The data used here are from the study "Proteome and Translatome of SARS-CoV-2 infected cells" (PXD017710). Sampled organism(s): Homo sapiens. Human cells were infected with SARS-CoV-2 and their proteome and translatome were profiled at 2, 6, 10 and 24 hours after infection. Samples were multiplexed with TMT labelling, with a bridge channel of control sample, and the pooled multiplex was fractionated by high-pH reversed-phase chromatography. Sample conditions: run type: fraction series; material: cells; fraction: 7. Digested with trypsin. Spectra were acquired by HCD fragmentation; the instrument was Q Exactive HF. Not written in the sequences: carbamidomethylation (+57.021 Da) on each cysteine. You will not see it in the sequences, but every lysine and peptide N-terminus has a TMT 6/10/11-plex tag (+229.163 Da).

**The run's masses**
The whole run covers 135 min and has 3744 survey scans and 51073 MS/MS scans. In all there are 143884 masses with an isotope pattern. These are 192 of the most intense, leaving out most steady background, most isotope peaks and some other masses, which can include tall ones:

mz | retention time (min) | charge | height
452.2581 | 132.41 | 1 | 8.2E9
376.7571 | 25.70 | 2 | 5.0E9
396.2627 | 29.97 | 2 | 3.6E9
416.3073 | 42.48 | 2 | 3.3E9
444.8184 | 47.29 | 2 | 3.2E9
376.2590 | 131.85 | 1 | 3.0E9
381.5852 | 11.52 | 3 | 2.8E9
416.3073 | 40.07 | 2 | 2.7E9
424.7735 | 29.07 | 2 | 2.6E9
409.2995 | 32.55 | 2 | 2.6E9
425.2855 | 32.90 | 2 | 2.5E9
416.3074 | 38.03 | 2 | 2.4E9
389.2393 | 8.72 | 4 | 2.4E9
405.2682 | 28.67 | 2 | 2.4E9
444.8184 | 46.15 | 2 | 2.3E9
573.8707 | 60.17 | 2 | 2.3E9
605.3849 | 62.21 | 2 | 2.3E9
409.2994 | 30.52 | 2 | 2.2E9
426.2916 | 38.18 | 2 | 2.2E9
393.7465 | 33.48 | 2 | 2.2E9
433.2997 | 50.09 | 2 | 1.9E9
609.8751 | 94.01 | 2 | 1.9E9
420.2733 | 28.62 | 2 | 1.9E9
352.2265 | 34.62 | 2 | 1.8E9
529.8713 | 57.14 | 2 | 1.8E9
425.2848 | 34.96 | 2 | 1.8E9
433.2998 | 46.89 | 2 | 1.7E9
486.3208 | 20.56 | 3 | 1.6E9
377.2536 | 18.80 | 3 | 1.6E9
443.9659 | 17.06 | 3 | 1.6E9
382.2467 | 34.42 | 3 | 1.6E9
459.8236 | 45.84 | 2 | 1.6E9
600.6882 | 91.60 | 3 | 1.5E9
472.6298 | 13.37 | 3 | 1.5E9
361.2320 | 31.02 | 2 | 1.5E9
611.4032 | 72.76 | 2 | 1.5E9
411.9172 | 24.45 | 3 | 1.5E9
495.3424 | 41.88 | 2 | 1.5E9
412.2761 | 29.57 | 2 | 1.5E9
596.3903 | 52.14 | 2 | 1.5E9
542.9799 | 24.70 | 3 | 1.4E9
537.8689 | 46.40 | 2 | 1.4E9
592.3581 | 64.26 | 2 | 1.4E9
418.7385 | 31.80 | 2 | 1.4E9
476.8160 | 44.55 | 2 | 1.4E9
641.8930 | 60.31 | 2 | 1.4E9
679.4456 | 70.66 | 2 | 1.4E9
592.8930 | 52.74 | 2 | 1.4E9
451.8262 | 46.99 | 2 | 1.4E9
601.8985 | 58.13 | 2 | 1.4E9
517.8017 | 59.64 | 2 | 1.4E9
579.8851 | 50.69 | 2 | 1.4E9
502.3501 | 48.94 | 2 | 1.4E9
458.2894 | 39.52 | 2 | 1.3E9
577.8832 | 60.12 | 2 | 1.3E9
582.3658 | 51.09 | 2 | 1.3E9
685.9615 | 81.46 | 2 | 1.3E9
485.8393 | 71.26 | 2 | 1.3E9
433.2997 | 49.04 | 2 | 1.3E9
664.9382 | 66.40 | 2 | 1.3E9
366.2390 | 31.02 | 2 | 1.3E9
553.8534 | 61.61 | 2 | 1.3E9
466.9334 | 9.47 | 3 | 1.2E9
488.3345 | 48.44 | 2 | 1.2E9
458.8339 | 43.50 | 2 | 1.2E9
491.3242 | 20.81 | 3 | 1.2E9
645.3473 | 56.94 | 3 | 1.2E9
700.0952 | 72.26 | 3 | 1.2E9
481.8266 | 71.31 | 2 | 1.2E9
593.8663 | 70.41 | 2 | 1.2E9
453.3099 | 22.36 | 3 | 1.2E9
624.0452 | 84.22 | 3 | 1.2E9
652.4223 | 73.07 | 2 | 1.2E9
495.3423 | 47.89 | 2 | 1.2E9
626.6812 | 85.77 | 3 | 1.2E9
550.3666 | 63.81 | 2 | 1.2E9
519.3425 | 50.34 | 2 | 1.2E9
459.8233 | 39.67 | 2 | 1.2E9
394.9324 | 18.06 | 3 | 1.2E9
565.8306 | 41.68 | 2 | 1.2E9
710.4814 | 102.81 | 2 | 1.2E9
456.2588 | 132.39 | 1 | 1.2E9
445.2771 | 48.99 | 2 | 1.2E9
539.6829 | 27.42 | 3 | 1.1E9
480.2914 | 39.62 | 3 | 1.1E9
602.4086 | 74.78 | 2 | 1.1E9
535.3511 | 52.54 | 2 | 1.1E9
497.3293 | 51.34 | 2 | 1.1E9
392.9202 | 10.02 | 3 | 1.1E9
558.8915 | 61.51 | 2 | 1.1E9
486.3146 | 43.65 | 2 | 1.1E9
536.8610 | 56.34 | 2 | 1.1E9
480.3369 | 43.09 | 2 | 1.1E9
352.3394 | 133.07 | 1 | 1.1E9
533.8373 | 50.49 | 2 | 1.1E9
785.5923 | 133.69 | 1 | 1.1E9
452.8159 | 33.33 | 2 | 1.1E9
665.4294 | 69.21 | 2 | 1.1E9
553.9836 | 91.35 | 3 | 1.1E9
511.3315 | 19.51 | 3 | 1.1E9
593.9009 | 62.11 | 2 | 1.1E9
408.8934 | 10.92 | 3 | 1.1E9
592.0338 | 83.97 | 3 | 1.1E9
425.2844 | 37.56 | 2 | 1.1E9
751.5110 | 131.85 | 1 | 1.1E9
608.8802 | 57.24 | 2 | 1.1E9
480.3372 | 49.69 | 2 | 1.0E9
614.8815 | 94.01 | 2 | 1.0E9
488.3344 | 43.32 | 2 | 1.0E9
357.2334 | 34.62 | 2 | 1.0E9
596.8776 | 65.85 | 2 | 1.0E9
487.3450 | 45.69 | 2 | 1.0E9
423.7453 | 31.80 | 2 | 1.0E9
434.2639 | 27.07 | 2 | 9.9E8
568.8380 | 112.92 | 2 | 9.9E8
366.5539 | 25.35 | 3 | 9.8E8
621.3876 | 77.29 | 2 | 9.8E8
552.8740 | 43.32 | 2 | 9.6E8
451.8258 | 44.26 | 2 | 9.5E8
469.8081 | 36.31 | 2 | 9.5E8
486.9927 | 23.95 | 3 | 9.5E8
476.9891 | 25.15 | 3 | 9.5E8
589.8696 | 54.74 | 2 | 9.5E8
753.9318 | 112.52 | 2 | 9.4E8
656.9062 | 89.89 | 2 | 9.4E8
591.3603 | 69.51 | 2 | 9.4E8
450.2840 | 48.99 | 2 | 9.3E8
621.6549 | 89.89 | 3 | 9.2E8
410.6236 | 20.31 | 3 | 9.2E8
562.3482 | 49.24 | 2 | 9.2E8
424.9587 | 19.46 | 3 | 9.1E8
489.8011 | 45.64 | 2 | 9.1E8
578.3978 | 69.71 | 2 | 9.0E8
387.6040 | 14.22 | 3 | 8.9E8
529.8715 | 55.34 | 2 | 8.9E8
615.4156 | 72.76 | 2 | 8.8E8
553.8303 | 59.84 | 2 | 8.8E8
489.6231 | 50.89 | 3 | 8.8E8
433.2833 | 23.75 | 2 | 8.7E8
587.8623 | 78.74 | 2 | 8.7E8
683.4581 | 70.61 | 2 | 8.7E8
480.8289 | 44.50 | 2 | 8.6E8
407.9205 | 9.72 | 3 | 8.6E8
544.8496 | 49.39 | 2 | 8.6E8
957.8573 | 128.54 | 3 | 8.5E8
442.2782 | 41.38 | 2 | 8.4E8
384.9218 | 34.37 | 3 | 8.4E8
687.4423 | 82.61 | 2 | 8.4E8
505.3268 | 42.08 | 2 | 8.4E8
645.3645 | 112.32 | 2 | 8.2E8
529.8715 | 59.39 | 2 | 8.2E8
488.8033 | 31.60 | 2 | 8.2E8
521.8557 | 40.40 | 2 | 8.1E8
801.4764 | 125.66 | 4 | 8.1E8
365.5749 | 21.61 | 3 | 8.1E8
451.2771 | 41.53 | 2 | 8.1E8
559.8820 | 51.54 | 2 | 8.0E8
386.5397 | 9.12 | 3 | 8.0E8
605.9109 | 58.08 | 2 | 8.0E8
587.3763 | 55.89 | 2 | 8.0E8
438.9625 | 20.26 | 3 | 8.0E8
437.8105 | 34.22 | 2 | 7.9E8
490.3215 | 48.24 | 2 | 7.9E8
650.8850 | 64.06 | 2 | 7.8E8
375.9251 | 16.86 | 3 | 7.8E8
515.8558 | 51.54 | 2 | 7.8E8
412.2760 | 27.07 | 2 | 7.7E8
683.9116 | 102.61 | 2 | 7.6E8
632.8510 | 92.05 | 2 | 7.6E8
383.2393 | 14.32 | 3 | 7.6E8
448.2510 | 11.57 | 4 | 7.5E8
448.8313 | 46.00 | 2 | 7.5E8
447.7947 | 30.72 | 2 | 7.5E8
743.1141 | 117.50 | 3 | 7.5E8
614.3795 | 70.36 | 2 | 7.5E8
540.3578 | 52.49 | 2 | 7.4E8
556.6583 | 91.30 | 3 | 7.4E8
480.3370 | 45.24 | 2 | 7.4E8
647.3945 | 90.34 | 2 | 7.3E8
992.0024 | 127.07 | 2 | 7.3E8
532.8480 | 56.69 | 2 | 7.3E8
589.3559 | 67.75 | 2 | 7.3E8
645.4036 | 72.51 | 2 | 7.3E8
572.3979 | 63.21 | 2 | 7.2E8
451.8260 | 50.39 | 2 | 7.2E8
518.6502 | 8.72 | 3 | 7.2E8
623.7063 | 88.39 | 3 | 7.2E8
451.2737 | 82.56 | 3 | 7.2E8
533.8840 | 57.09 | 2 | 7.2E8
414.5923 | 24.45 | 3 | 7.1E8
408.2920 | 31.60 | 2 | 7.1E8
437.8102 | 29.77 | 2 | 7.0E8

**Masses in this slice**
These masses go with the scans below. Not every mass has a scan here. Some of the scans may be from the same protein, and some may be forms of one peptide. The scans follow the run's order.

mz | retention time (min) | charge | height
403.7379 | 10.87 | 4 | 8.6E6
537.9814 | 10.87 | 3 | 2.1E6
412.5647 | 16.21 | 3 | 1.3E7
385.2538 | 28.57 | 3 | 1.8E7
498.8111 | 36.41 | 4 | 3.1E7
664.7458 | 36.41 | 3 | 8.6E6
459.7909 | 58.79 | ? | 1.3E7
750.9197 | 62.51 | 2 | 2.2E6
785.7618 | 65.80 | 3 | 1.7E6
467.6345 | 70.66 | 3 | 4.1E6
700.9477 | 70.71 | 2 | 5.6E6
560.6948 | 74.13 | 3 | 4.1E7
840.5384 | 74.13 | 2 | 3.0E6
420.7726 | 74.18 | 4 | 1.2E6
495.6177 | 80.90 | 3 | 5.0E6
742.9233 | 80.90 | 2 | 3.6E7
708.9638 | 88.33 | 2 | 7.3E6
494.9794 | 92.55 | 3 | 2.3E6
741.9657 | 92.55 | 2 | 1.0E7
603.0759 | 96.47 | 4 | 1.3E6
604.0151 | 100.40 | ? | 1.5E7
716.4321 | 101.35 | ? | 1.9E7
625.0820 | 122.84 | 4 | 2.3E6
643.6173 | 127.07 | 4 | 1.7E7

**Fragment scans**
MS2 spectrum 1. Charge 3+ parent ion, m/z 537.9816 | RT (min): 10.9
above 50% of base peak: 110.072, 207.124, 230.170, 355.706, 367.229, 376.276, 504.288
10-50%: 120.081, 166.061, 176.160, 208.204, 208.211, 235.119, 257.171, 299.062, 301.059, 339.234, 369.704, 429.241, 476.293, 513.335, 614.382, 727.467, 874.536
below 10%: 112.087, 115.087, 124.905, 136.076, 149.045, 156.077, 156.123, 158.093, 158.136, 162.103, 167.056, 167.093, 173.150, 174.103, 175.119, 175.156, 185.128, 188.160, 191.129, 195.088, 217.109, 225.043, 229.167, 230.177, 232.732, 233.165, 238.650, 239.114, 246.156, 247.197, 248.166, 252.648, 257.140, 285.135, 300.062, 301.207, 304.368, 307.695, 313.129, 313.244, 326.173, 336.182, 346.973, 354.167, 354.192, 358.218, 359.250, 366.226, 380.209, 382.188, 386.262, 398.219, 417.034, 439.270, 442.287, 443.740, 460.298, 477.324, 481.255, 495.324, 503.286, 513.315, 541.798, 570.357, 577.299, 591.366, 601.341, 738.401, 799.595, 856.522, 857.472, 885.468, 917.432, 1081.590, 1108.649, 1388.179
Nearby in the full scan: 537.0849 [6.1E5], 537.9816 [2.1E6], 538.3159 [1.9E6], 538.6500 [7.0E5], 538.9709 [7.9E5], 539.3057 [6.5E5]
Matches:
* HHPHFLTHK	99%
From: Unconventional myosin-Ic (MYO1C, O00159)
Matched peaks: imm H 110.072, imm F 120.081, internal-HP-CO 207.124, cleaved tag 230.170, internal-HP 235.119, internal-TH 239.114, b2++ 252.648, internal-HF-CO 257.140, y2++ 257.171, internal-HF 285.135, y3++ 307.695, a1 339.234, y1-NH3 359.250, b1 367.229, b4++ 369.704, y1 376.276, internal-PHF 382.188, internal-HFL 398.219, a2 476.293, y2-H2O 495.324, b2 504.288, y2 513.335, b3 601.341, y3 614.382, y4 727.467, b4 738.401, y5-H2O 856.522, a5 857.472, y5 874.536, b5 885.468, b7-H2O 1081.590, y7 1108.649

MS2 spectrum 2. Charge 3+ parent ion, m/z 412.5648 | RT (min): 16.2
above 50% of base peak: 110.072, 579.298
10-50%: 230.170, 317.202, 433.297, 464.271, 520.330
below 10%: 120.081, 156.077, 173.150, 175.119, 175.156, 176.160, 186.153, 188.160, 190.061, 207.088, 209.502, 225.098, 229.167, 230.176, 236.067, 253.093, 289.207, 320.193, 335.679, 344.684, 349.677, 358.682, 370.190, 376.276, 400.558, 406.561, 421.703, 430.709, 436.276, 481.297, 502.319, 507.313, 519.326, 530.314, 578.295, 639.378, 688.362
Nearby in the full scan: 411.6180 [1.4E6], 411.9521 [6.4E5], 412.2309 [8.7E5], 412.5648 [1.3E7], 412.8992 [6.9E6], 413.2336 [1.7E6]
Matches:
* SFDHSGK	99%
From: Platelet-activating factor acetylhydrolase IB subunit beta (PAFAH1B1, P43034) (or a close relative)
Matched peaks: imm H 110.072, imm F 120.081, internal-HS-H2O 207.088, internal-HS 225.098, cleaved tag 230.170, internal-DH 253.093, a1 289.207, b1 317.202, y4-H2O++ 320.193, b4-H2O++ 349.677, b4++ 358.682, y1 376.276, precursor-H2O+++ 406.561, b6-H2O++ 421.703, b6++ 430.709, y2 433.297, a2 436.276, b2 464.271, y3-H2O 502.319, y3 520.330, b3 579.298, y4-H2O 639.378

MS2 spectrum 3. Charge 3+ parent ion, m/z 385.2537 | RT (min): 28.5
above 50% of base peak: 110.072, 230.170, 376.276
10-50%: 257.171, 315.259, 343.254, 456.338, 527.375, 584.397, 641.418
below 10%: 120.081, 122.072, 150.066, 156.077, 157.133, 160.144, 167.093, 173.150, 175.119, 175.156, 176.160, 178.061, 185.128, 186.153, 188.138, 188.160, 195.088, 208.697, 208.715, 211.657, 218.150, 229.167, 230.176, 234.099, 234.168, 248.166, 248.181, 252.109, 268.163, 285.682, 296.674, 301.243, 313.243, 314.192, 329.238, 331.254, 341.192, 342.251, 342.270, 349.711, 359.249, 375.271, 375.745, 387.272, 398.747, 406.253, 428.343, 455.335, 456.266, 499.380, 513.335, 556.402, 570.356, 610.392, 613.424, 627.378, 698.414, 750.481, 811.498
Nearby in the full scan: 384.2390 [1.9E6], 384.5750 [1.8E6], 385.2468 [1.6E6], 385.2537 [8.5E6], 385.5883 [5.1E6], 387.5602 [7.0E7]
Matches:
* LLAGGHK	70%
* LIAGGHK	30%
From: N-alpha-acetyltransferase 35, NatC auxiliary subunit (NAA35, Q5VZE5) (or a close relative)
Matched peaks for the first candidate: imm H 110.072, internal-LA-CO 157.133, internal-GH-CO 167.093, internal-LA 185.128, internal-GH 195.088, cleaved tag 230.170, internal-GGH 252.109, y2++ 257.171, y3++ 285.682, y4++ 314.192, a1 315.259, b1 343.254, y5++ 349.711, y1-NH3 359.249, y1 376.276, y6++ 406.253, a2 428.343, b2 456.338, a3 499.380, y2 513.335, b3 527.375, a4 556.402, y3 570.356, b4 584.397, a5 613.424, y4 627.378, b5 641.418, y5 698.414, y6 811.498

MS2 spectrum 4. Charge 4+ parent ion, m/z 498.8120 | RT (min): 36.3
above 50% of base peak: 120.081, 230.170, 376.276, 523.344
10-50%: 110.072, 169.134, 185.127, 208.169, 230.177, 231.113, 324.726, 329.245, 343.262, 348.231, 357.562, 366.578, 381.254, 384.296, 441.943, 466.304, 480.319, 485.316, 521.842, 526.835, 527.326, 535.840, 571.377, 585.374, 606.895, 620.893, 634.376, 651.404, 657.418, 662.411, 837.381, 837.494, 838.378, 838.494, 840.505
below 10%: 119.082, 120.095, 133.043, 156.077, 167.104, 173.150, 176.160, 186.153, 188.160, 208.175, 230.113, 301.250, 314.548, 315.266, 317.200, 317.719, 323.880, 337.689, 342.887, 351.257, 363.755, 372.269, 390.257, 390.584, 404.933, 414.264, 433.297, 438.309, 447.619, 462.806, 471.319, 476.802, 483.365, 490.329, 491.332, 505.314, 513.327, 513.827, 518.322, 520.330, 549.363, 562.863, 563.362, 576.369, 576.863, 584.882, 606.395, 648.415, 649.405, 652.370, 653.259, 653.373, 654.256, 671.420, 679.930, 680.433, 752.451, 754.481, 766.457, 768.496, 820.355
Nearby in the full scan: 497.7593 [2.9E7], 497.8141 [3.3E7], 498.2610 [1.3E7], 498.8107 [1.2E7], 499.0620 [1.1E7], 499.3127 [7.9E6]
Matches:
* KRPETVATQFK	99%
From: Unconventional myosin-Ic (MYO1C, O00159)
Matched peaks: imm F 120.081, cleaved tag 230.170, b4+++ 323.880, b5+++ 357.562, b2-NH3++ 363.755, b2++ 372.269, y1 376.276, b6+++ 390.584, b7+++ 414.264, b4-NH3++ 476.802, b4++ 485.316, y2 523.344, b5-H2O++ 526.835, b5-NH3++ 527.326, b5++ 535.840, b6-H2O++ 576.369, b6-NH3++ 576.863, b6++ 585.374, b7++ 620.893, y3-NH3 634.376, y3 651.404, b8-H2O++ 662.411, b8++ 671.420, y4 752.451

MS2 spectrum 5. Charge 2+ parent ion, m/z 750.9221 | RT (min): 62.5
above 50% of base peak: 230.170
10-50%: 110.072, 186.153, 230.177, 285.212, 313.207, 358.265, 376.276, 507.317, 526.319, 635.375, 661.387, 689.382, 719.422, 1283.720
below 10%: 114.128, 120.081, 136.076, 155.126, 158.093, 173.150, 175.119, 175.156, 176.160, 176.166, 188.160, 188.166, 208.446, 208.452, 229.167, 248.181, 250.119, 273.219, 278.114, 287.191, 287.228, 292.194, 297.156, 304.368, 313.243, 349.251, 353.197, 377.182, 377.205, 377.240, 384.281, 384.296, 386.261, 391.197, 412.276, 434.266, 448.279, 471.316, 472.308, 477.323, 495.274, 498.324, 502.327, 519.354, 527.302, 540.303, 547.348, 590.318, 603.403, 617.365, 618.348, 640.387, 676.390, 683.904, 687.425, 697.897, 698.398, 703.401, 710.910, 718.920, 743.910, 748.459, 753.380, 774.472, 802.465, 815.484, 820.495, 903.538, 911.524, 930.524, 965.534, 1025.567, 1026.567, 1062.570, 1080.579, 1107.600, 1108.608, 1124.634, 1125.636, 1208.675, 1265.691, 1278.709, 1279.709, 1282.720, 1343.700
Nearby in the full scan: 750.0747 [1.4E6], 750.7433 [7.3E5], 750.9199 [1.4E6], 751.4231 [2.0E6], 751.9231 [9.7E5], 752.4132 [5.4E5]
Matches:
* M(+15.99)VNYIQMK	90%
From: Twinfilin-2 (TWF2, Q6IBS0)
Matched peaks: imm Y 136.076, cleaved tag 230.170, y1-H2O 358.265, y1 376.276, b1 377.205, b2-CH4SO 412.276, a2 448.279, y2 507.317, b3-CH4SO 526.319, b3 590.318, y3-H2O 617.365, y3-NH3 618.348, y3 635.375, b4-CH4SO 689.382, precursor-CH4SO++ 718.920, y4 748.459, b4 753.380, b5-CH4SO 802.465, y5 911.524, b6-CH4SO 930.524, y6 1025.567, y6 isotope 1026.567, y7-NH3 1107.600, y7-NH3 isotope 1108.608, y7 1124.634, y7 isotope 1125.636

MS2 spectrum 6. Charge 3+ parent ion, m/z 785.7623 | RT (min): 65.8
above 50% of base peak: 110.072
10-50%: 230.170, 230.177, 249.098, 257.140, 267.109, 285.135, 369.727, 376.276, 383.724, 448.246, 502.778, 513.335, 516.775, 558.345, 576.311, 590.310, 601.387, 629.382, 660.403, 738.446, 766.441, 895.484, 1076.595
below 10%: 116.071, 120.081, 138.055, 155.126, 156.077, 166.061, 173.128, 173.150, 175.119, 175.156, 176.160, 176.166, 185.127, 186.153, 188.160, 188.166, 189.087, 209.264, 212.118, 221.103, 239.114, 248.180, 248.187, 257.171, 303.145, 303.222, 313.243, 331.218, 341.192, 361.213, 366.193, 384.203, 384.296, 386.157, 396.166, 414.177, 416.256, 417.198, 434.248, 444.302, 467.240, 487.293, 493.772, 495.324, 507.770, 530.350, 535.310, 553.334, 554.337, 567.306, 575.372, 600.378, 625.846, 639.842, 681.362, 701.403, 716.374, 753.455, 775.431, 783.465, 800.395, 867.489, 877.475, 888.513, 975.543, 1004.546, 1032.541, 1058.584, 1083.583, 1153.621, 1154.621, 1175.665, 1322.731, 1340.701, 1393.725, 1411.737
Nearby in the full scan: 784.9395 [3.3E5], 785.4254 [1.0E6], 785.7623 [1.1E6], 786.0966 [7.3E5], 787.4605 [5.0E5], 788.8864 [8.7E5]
Matches:
* TLNAHEHFVTSLDFHK at M+1	99%
From: Platelet-activating factor acetylhydrolase IB subunit beta (PAFAH1B1, P43034)
Matched peaks: imm H 110.072, imm F 120.081, internal-TS 189.087, cleaved tag 230.170, internal-HE-CO 239.114, internal-HE-H2O 249.098, internal-HF-CO 257.140, y2++ 257.171, internal-HE 267.109, internal-HF 285.135, a1 303.222, b1 331.218, y1 376.276, b5++ 383.724, internal-HFV 384.203, internal-EHF-H2O 396.166, internal-EHF 414.177, internal-TSLD 417.198, b2 444.302, b6++ 448.246, y2-H2O 495.324, b7-H2O++ 507.770, y2 513.335, b7++ 516.775, a3 530.350, b3 558.345, b8++ 590.310, a4 601.387, b4 629.382, b9++ 639.842, y3 660.403, b10-H2O++ 681.362, a5 738.446, b5 766.441, y4 775.431, a6 867.489, b6-H2O 877.475, y5 888.513, b6 895.484, y6 975.543, a7 1004.546, b7 1032.541, y7-H2O 1058.584, y7 1076.595, y8 1175.665, y9 1322.731

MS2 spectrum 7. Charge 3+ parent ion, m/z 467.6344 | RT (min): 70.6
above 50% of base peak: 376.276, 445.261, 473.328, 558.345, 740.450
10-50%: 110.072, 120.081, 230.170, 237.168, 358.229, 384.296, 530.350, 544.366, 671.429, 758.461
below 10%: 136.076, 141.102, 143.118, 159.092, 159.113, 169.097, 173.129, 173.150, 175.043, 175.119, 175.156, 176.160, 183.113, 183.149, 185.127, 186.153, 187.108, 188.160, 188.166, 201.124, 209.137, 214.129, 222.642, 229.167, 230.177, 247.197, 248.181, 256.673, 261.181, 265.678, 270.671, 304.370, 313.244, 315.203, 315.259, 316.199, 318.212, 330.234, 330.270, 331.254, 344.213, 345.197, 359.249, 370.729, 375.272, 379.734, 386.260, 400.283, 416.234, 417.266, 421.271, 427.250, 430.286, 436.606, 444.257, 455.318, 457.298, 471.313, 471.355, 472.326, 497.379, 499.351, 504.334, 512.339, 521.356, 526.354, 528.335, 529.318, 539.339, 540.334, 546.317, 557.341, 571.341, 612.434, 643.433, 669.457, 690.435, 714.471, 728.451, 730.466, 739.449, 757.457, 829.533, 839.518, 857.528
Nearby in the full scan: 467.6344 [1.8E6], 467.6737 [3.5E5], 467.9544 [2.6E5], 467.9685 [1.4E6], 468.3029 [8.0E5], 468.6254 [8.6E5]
Matches:
* QSLLSVAPK	99%
From: 4-aminobutyrate aminotransferase, mitochondrial (ABAT, P80404)
Matched peaks: internal-AP-CO 141.102, internal-SV-CO 159.113, internal-AP 169.097, internal-SL-CO 173.129, internal-SL-H2O 183.113, internal-SV 187.108, internal-SL 201.124, cleaved tag 230.170, y2++ 237.168, a1 330.234, b1 358.229, y1-NH3 359.249, y1 376.276, a2 417.266, b2-H2O 427.250, b2 445.261, y2-H2O 455.318, y2 473.328, y3-H2O 526.354, a3 530.350, b3-H2O 540.334, y3 544.366, b3 558.345, y4 643.433, b4 671.429, y5 730.466, b5-H2O 740.450, b5 758.461, a6 829.533, b6-H2O 839.518, b6 857.528

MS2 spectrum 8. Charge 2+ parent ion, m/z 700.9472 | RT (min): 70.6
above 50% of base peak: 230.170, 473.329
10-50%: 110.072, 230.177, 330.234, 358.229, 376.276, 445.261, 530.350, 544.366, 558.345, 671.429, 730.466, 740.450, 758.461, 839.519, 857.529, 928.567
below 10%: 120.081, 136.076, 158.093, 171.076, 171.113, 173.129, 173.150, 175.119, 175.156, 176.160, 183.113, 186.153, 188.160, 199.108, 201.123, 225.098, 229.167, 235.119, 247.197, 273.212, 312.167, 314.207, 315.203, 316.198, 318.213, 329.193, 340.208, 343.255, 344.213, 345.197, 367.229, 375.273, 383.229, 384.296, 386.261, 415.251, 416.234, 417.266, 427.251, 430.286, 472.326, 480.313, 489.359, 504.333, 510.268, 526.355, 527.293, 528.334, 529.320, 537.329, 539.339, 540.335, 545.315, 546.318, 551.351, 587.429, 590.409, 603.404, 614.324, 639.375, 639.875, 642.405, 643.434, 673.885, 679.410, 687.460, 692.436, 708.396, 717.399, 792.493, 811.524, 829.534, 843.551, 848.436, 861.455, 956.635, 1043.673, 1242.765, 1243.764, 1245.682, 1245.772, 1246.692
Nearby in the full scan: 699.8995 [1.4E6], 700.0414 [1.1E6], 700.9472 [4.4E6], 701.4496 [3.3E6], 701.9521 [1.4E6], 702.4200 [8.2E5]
The same neutral mass as scan 7, at another charge and at about the same time. Recurring here: scan 7's b4, b5, b6, y1, y2, y3, y4 and y5.
Matches:
* QSLLSVAPK	99%
From: 4-aminobutyrate aminotransferase, mitochondrial (ABAT, P80404)
Matched peaks: internal-VA 171.113, internal-SL-CO 173.129, internal-SL-H2O 183.113, internal-SL 201.123, cleaved tag 230.170, internal-SLL 314.207, a1 330.234, b1 358.229, y1 376.276, a2 417.266, b2-H2O 427.251, b2 445.261, y2 473.329, y3-H2O 526.355, a3 530.350, b3-H2O 540.335, y3 544.366, b3 558.345, y4 643.434, b4 671.429, precursor-NH3++ 692.436, y5 730.466, b5-H2O 740.450, b5 758.461, a6 829.534, b6-H2O 839.519, y6 843.551, b6 857.529, b7 928.567, y7 956.635, y8 1043.673

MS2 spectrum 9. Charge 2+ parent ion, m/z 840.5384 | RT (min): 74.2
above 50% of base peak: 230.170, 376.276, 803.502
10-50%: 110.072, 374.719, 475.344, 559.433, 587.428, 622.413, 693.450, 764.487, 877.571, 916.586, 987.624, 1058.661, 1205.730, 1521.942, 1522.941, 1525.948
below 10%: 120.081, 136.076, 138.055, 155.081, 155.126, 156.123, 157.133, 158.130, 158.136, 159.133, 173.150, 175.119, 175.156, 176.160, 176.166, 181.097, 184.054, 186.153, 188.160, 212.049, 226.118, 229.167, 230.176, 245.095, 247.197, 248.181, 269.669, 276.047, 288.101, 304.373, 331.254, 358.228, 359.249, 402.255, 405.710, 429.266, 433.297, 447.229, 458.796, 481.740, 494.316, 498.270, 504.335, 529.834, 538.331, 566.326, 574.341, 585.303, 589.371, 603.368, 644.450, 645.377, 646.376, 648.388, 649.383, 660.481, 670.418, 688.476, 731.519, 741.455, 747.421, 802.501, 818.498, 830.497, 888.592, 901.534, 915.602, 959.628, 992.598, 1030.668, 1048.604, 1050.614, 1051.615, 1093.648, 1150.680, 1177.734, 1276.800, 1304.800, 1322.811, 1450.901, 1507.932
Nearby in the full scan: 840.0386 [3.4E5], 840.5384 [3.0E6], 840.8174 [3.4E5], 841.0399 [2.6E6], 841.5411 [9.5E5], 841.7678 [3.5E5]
Matches:
* KTDIAAFVK	99%
From: Dual specificity mitogen-activated protein kinase kinase 3 (MAP2K3, P46734)
Matched peaks: imm F 120.081, cleaved tag 230.170, y1-NH3 359.249, y1 376.276, b4++ 458.796, y2 475.344, b5++ 494.316, b6++ 529.834, a1 559.433, b1 587.428, b7++ 603.368, y3 622.413, a2 660.481, b2 688.476, y4 693.450, y5 764.487, b3 803.502, y6 877.571, a4 888.592, b4 916.586, a5 959.628, b5 987.624, y7 992.598, a6 1030.668, b6 1058.661, y8 1093.648, a7 1177.734, b7 1205.730, a8 1276.800, b8 1304.800

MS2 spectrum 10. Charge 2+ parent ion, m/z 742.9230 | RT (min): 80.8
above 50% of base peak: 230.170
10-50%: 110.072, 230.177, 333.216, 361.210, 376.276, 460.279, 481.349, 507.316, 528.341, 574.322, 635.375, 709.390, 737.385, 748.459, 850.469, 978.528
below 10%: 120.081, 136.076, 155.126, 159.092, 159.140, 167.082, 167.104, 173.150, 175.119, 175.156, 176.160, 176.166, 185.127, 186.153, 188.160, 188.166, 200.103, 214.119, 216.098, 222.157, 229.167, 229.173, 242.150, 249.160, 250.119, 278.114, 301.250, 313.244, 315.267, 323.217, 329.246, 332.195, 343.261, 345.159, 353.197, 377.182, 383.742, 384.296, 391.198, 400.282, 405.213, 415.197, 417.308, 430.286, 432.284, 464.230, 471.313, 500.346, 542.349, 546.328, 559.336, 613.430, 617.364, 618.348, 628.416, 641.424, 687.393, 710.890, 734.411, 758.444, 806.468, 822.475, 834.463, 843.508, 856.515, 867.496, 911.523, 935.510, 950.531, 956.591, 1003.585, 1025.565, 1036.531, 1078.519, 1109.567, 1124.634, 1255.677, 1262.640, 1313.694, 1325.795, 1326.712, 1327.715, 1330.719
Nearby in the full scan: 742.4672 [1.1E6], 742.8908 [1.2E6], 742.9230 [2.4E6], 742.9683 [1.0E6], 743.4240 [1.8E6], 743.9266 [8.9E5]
Against scan 5, the neutral mass is about 16.00 Da lighter. The peaks in common include that scan's y1, y2, y3, y4, y5, y6 and y7. Shifted by that mass: scan 5's b1 to 361.210, b3 to 574.322, b4 to 737.385.
Matches:
* MVNYIQMK	99%
From: Twinfilin-2 (TWF2, Q6IBS0)
Matched peaks: imm Y 136.076, internal-VN 214.119, cleaved tag 230.170, internal-IQ 242.150, internal-NY-CO 250.119, internal-NY 278.114, a1 333.216, b1 361.210, y1 376.276, internal-VNY 377.182, internal-NYI 391.198, internal-YIQ 405.213, a2 432.284, b2 460.279, y2 507.316, a3 546.328, b3 574.322, y3-H2O 617.364, y3-NH3 618.348, y3 635.375, a4 709.390, precursor-NH3++ 734.411, b4 737.385, y4 748.459, a5 822.475, b5 850.469, y5 911.523, a6 950.531, b6 978.528, y6 1025.565, b7 1109.567, y7 1124.634

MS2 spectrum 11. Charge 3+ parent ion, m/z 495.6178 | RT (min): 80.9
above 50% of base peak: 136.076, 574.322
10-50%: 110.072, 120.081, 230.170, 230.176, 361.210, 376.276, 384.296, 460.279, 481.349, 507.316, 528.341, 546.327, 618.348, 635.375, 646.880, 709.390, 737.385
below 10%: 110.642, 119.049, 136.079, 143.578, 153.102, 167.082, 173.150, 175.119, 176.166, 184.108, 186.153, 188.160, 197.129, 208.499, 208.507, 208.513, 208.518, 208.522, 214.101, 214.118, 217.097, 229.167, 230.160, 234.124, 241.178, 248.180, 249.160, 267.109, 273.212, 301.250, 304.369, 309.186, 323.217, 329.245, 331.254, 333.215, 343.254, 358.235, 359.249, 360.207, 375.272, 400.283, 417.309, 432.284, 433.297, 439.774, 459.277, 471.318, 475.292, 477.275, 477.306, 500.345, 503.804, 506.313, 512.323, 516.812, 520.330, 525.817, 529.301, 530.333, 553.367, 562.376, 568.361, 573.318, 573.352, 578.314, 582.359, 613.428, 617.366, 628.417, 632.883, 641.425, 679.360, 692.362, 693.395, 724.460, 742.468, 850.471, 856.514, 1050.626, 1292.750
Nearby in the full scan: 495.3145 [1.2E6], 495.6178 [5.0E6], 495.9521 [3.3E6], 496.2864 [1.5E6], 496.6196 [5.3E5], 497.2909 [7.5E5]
Same neutral mass as scan 10, at another charge and at about the same time. Shared peaks include that scan's b1, b2, b3, b4, b5, y1, y2 and y3.
Matches:
* MVNYIQMK	99%
From: Twinfilin-2 (TWF2, Q6IBS0)
Matched peaks: imm Y 136.076, internal-VN 214.118, cleaved tag 230.170, a1 333.215, y1-NH3 359.249, b1 361.210, y1 376.276, a2 432.284, b2 460.279, y2 507.316, a3 546.327, b3 574.322, y3-H2O 617.366, y3-NH3 618.348, y3 635.375, a4 709.390, b4 737.385, b5 850.471

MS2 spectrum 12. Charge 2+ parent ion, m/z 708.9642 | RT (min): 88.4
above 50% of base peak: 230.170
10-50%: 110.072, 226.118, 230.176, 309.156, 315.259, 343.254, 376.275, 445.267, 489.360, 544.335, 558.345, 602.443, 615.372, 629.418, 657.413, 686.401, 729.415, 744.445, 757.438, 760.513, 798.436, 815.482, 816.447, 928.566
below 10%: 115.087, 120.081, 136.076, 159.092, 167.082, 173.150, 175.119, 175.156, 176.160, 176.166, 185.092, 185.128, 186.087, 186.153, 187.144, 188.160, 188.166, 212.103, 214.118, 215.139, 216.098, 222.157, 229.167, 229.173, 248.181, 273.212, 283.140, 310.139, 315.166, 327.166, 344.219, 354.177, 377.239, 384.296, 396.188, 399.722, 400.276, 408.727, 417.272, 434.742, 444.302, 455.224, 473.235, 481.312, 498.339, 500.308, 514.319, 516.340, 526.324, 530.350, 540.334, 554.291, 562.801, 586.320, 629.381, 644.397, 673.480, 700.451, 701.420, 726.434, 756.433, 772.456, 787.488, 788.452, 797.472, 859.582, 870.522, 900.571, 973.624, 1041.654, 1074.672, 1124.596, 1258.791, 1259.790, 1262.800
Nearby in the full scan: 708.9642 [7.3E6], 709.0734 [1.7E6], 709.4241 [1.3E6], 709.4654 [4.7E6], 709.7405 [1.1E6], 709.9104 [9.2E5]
Matches:
* ITNVSAIIK	99%
From: Phosphatidylinositol 4-kinase alpha (PI4KA, P42356)
Matched peaks: cleaved tag 230.170, internal-TNV 315.166, a1 315.259, b1 343.254, y1 376.275, b2 444.302, y2 489.360, a3 530.350, b3-H2O 540.334, b3 558.345, y3 602.443, a4 629.418, b4 657.413, y4 673.480, precursor-NH3++ 700.451, b5-H2O 726.434, b5 744.445, y5 760.513, a6 787.488, b6-H2O 797.472, b6 815.482, y6 859.582, a7 900.571, b7 928.566, y7 973.624, b8 1041.654, y8 1074.672

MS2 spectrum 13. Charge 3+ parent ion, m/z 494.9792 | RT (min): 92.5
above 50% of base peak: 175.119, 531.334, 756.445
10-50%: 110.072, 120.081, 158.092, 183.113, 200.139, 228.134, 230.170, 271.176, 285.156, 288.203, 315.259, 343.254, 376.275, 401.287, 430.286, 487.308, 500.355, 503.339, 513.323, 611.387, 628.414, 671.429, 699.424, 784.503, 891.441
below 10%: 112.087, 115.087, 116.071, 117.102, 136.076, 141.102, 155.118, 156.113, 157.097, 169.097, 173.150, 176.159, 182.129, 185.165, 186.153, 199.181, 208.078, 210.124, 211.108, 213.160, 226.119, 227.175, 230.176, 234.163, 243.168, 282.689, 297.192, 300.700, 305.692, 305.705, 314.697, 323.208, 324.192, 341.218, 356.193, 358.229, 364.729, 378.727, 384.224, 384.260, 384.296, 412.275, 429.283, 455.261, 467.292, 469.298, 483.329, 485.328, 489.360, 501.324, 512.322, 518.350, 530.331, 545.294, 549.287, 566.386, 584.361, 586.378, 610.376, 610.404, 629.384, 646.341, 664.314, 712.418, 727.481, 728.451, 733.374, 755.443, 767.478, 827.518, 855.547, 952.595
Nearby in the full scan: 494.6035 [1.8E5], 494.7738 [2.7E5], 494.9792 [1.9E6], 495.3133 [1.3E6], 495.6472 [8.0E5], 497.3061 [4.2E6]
Matches:
* LSTPAGVQVILR	99%
From: Large ribosomal subunit protein bL34m (MRPL34, Q9BQ48)
Matched peaks: imm R-NH3 112.087, internal-PA-CO 141.102, internal-GV 157.097, y1-NH3 158.092, internal-PA 169.097, y1 175.119, internal-VI-CO 185.165, internal-IL-CO 199.181, internal-VQ-CO 200.139, internal-VI 213.160, internal-PAG 226.119, internal-IL 227.175, internal-VQ 228.134, cleaved tag 230.170, y2-NH3 271.176, internal-GVQ 285.156, y2 288.203, a1 315.259, internal-QVI 341.218, b1 343.254, internal-AGVQ 356.193, internal-GVQV 384.224, y3-NH3 384.260, y3 401.287, b2-H2O 412.275, b2 430.286, y4-NH3 483.329, y4 500.355, a3 503.339, b3-H2O 513.323, b3 531.334, b4-H2O 610.376, y5-NH3 611.387, y5 628.414, a5 671.429, b5 699.424, y6 727.481, a6 728.451, b6 756.445, y7-NH3 767.478, y7 784.503, y8 855.547, y9 952.595

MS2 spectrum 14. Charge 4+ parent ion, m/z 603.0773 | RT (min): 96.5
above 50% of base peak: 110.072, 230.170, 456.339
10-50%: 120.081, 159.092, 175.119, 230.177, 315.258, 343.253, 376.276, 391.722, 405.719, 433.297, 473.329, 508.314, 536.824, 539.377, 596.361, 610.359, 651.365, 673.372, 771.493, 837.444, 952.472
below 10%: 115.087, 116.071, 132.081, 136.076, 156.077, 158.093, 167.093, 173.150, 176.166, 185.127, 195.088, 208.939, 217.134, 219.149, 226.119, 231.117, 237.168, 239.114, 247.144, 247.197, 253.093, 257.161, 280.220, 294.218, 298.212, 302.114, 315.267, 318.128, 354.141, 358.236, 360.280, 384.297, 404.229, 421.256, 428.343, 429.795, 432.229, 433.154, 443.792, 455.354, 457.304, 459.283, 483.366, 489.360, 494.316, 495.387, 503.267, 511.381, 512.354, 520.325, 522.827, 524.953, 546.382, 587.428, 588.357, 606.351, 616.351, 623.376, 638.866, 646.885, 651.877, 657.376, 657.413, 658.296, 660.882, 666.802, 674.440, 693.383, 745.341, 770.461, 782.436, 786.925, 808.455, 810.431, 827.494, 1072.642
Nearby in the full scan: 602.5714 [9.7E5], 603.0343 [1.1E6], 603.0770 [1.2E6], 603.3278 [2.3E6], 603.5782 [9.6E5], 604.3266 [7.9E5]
Matches:
* KPTTEGFTHDWMVFVR	99%
From: Protein ENL (MLLT1, Q03111)
Matched peaks: imm H 110.072, imm F 120.081, y1-NH3 158.093, imm W 159.092, y1 175.119, cleaved tag 230.170, y2-NH3 257.161, b1++ 294.218, internal-THD 354.141, y3-NH3 404.229, y3 421.256, internal-DWM 433.154, b4++ 443.792, b5++ 508.314, y4 520.325, b10+++ 524.953, b6++ 536.824, b1 587.428, b7++ 610.359, y5 651.365, b8-H2O++ 651.877, b8++ 660.882, b10++ 786.925, y6 837.444, y7 952.472, b6 1072.642

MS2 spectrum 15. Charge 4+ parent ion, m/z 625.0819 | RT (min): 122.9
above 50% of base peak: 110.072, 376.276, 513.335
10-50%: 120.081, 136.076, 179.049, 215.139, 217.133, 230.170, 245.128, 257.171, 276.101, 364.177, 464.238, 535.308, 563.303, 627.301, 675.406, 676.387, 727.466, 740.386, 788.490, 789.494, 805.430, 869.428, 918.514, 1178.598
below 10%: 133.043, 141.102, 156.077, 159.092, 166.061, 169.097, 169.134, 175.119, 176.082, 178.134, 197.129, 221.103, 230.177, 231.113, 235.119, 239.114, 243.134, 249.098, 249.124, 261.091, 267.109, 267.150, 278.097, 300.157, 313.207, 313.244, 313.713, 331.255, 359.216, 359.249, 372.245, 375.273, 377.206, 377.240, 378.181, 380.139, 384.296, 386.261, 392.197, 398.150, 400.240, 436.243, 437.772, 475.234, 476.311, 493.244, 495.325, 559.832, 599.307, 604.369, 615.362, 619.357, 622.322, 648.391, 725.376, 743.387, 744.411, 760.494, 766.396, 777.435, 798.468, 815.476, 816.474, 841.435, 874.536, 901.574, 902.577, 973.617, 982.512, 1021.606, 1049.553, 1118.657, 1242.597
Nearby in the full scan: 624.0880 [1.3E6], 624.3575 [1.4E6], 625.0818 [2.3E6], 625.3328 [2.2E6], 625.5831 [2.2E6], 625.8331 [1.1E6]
Matches:
* M(+15.99)SYLELMEHPFFTLHK	99%
From: Dual specificity mitogen-activated protein kinase kinase 3 (MAP2K3, P46734)
Matched peaks: imm H 110.072, imm F 120.081, imm Y 136.076, internal-TL-H2O 197.129, internal-TL 215.139, internal-PF-CO 217.133, cleaved tag 230.170, internal-FT-H2O 231.113, internal-HP 235.119, internal-EH-CO 239.114, internal-LE 243.134, internal-PF 245.128, internal-EH-H2O 249.098, internal-FT 249.124, y2++ 257.171, internal-ME 261.091, internal-EH 267.109, y3++ 313.713, y1-NH3 359.249, y1 376.276, b1 377.206, internal-MEH-H2O 380.139, internal-PFF 392.197, internal-MEH 398.150, b2-CH4SO 400.240, a2 436.243, y5++ 437.772, b2 464.238, internal-PFFT 493.244, y2-H2O 495.325, y2 513.335, y7++ 559.832, b3-CH4SO 563.303, a3 599.307, y8-H2O++ 619.357, b3 627.301, b4-CH4SO 676.387, y4 727.466, b4 740.386, internal-PFFTLH 743.387, b5-CH4SO 805.430, a5 841.435, b5 869.428, y5 874.536, b6-CH4SO 918.514, b6 982.512, y6 1021.606, b7-CH4SO 1049.553, y7 1118.657, b8-CH4SO 1178.598, b8 1242.597

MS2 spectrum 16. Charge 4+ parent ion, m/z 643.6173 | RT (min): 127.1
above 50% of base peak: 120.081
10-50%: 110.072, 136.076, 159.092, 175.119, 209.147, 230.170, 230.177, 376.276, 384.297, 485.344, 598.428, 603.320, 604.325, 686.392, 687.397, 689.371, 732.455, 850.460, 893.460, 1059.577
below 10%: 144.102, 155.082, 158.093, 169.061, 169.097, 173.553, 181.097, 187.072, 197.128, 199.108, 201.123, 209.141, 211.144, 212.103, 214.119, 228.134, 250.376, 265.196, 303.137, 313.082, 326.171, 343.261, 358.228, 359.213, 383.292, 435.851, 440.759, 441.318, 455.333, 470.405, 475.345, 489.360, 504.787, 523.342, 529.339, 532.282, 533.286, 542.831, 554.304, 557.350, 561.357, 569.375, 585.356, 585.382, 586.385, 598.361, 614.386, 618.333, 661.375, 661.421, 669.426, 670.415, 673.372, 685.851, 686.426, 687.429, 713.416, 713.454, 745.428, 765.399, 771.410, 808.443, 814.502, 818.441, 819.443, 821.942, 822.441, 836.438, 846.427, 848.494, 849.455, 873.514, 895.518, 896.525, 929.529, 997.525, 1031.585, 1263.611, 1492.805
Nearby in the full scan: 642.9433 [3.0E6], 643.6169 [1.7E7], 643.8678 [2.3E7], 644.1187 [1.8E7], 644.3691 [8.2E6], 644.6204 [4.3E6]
Matches: no confident match

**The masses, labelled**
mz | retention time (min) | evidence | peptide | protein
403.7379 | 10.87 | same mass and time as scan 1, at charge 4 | HHPHFLTHK | MYO1C
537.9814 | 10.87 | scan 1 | HHPHFLTHK | MYO1C
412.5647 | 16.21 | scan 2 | SFDHSGK | PAFAH1B1 (or a close relative)
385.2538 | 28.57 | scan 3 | LLAGGHK (I or L uncertain) | NAA35 (or a close relative)
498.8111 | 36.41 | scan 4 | KRPETVATQFK | MYO1C
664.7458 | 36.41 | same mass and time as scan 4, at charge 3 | KRPETVATQFK | MYO1C
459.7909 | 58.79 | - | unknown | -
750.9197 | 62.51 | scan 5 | M(+15.99)VNYIQMK | TWF2
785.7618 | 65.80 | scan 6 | TLNAHEHFVTSLDFHK at M+1 | PAFAH1B1
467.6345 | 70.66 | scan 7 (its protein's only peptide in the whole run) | QSLLSVAPK | ABAT (rests on one peptide)
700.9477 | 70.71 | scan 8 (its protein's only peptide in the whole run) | QSLLSVAPK | ABAT (rests on one peptide)
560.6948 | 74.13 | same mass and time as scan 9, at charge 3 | KTDIAAFVK | MAP2K3
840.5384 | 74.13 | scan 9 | KTDIAAFVK | MAP2K3
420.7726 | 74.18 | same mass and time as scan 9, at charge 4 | KTDIAAFVK | MAP2K3
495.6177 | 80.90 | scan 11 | MVNYIQMK | TWF2
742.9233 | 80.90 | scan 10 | MVNYIQMK | TWF2
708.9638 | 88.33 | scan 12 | ITNVSAIIK | PI4KA
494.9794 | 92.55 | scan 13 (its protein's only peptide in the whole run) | LSTPAGVQVILR | MRPL34 (rests on one peptide)
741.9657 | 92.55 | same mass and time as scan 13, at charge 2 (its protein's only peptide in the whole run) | LSTPAGVQVILR | MRPL34 (rests on one peptide)
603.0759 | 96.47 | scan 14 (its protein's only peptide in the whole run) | KPTTEGFTHDWMVFVR | MLLT1 (rests on one peptide)
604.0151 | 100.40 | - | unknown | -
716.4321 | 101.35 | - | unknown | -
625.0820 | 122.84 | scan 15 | M(+15.99)SYLELMEHPFFTLHK | MAP2K3
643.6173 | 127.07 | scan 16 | unknown | -

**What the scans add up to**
- Scans 1 and 4: 2 peptides of Unconventional myosin-Ic (MYO1C, O00159). These scans cover residues 519-527 and 595-605 of its 1063 residues.
- Scans 2 and 6: 2 peptides of Platelet-activating factor acetylhydrolase IB subunit beta (PAFAH1B1, P43034). These scans cover residues 157-163 and 375-390 of its 410 residues. 1 of the peptides could also come from a close relative.
- Scans 9 and 15: 2 peptides of Dual specificity mitogen-activated protein kinase kinase 3 (MAP2K3, P46734). These scans cover residues 314-329 and 332-340 of its 347 residues.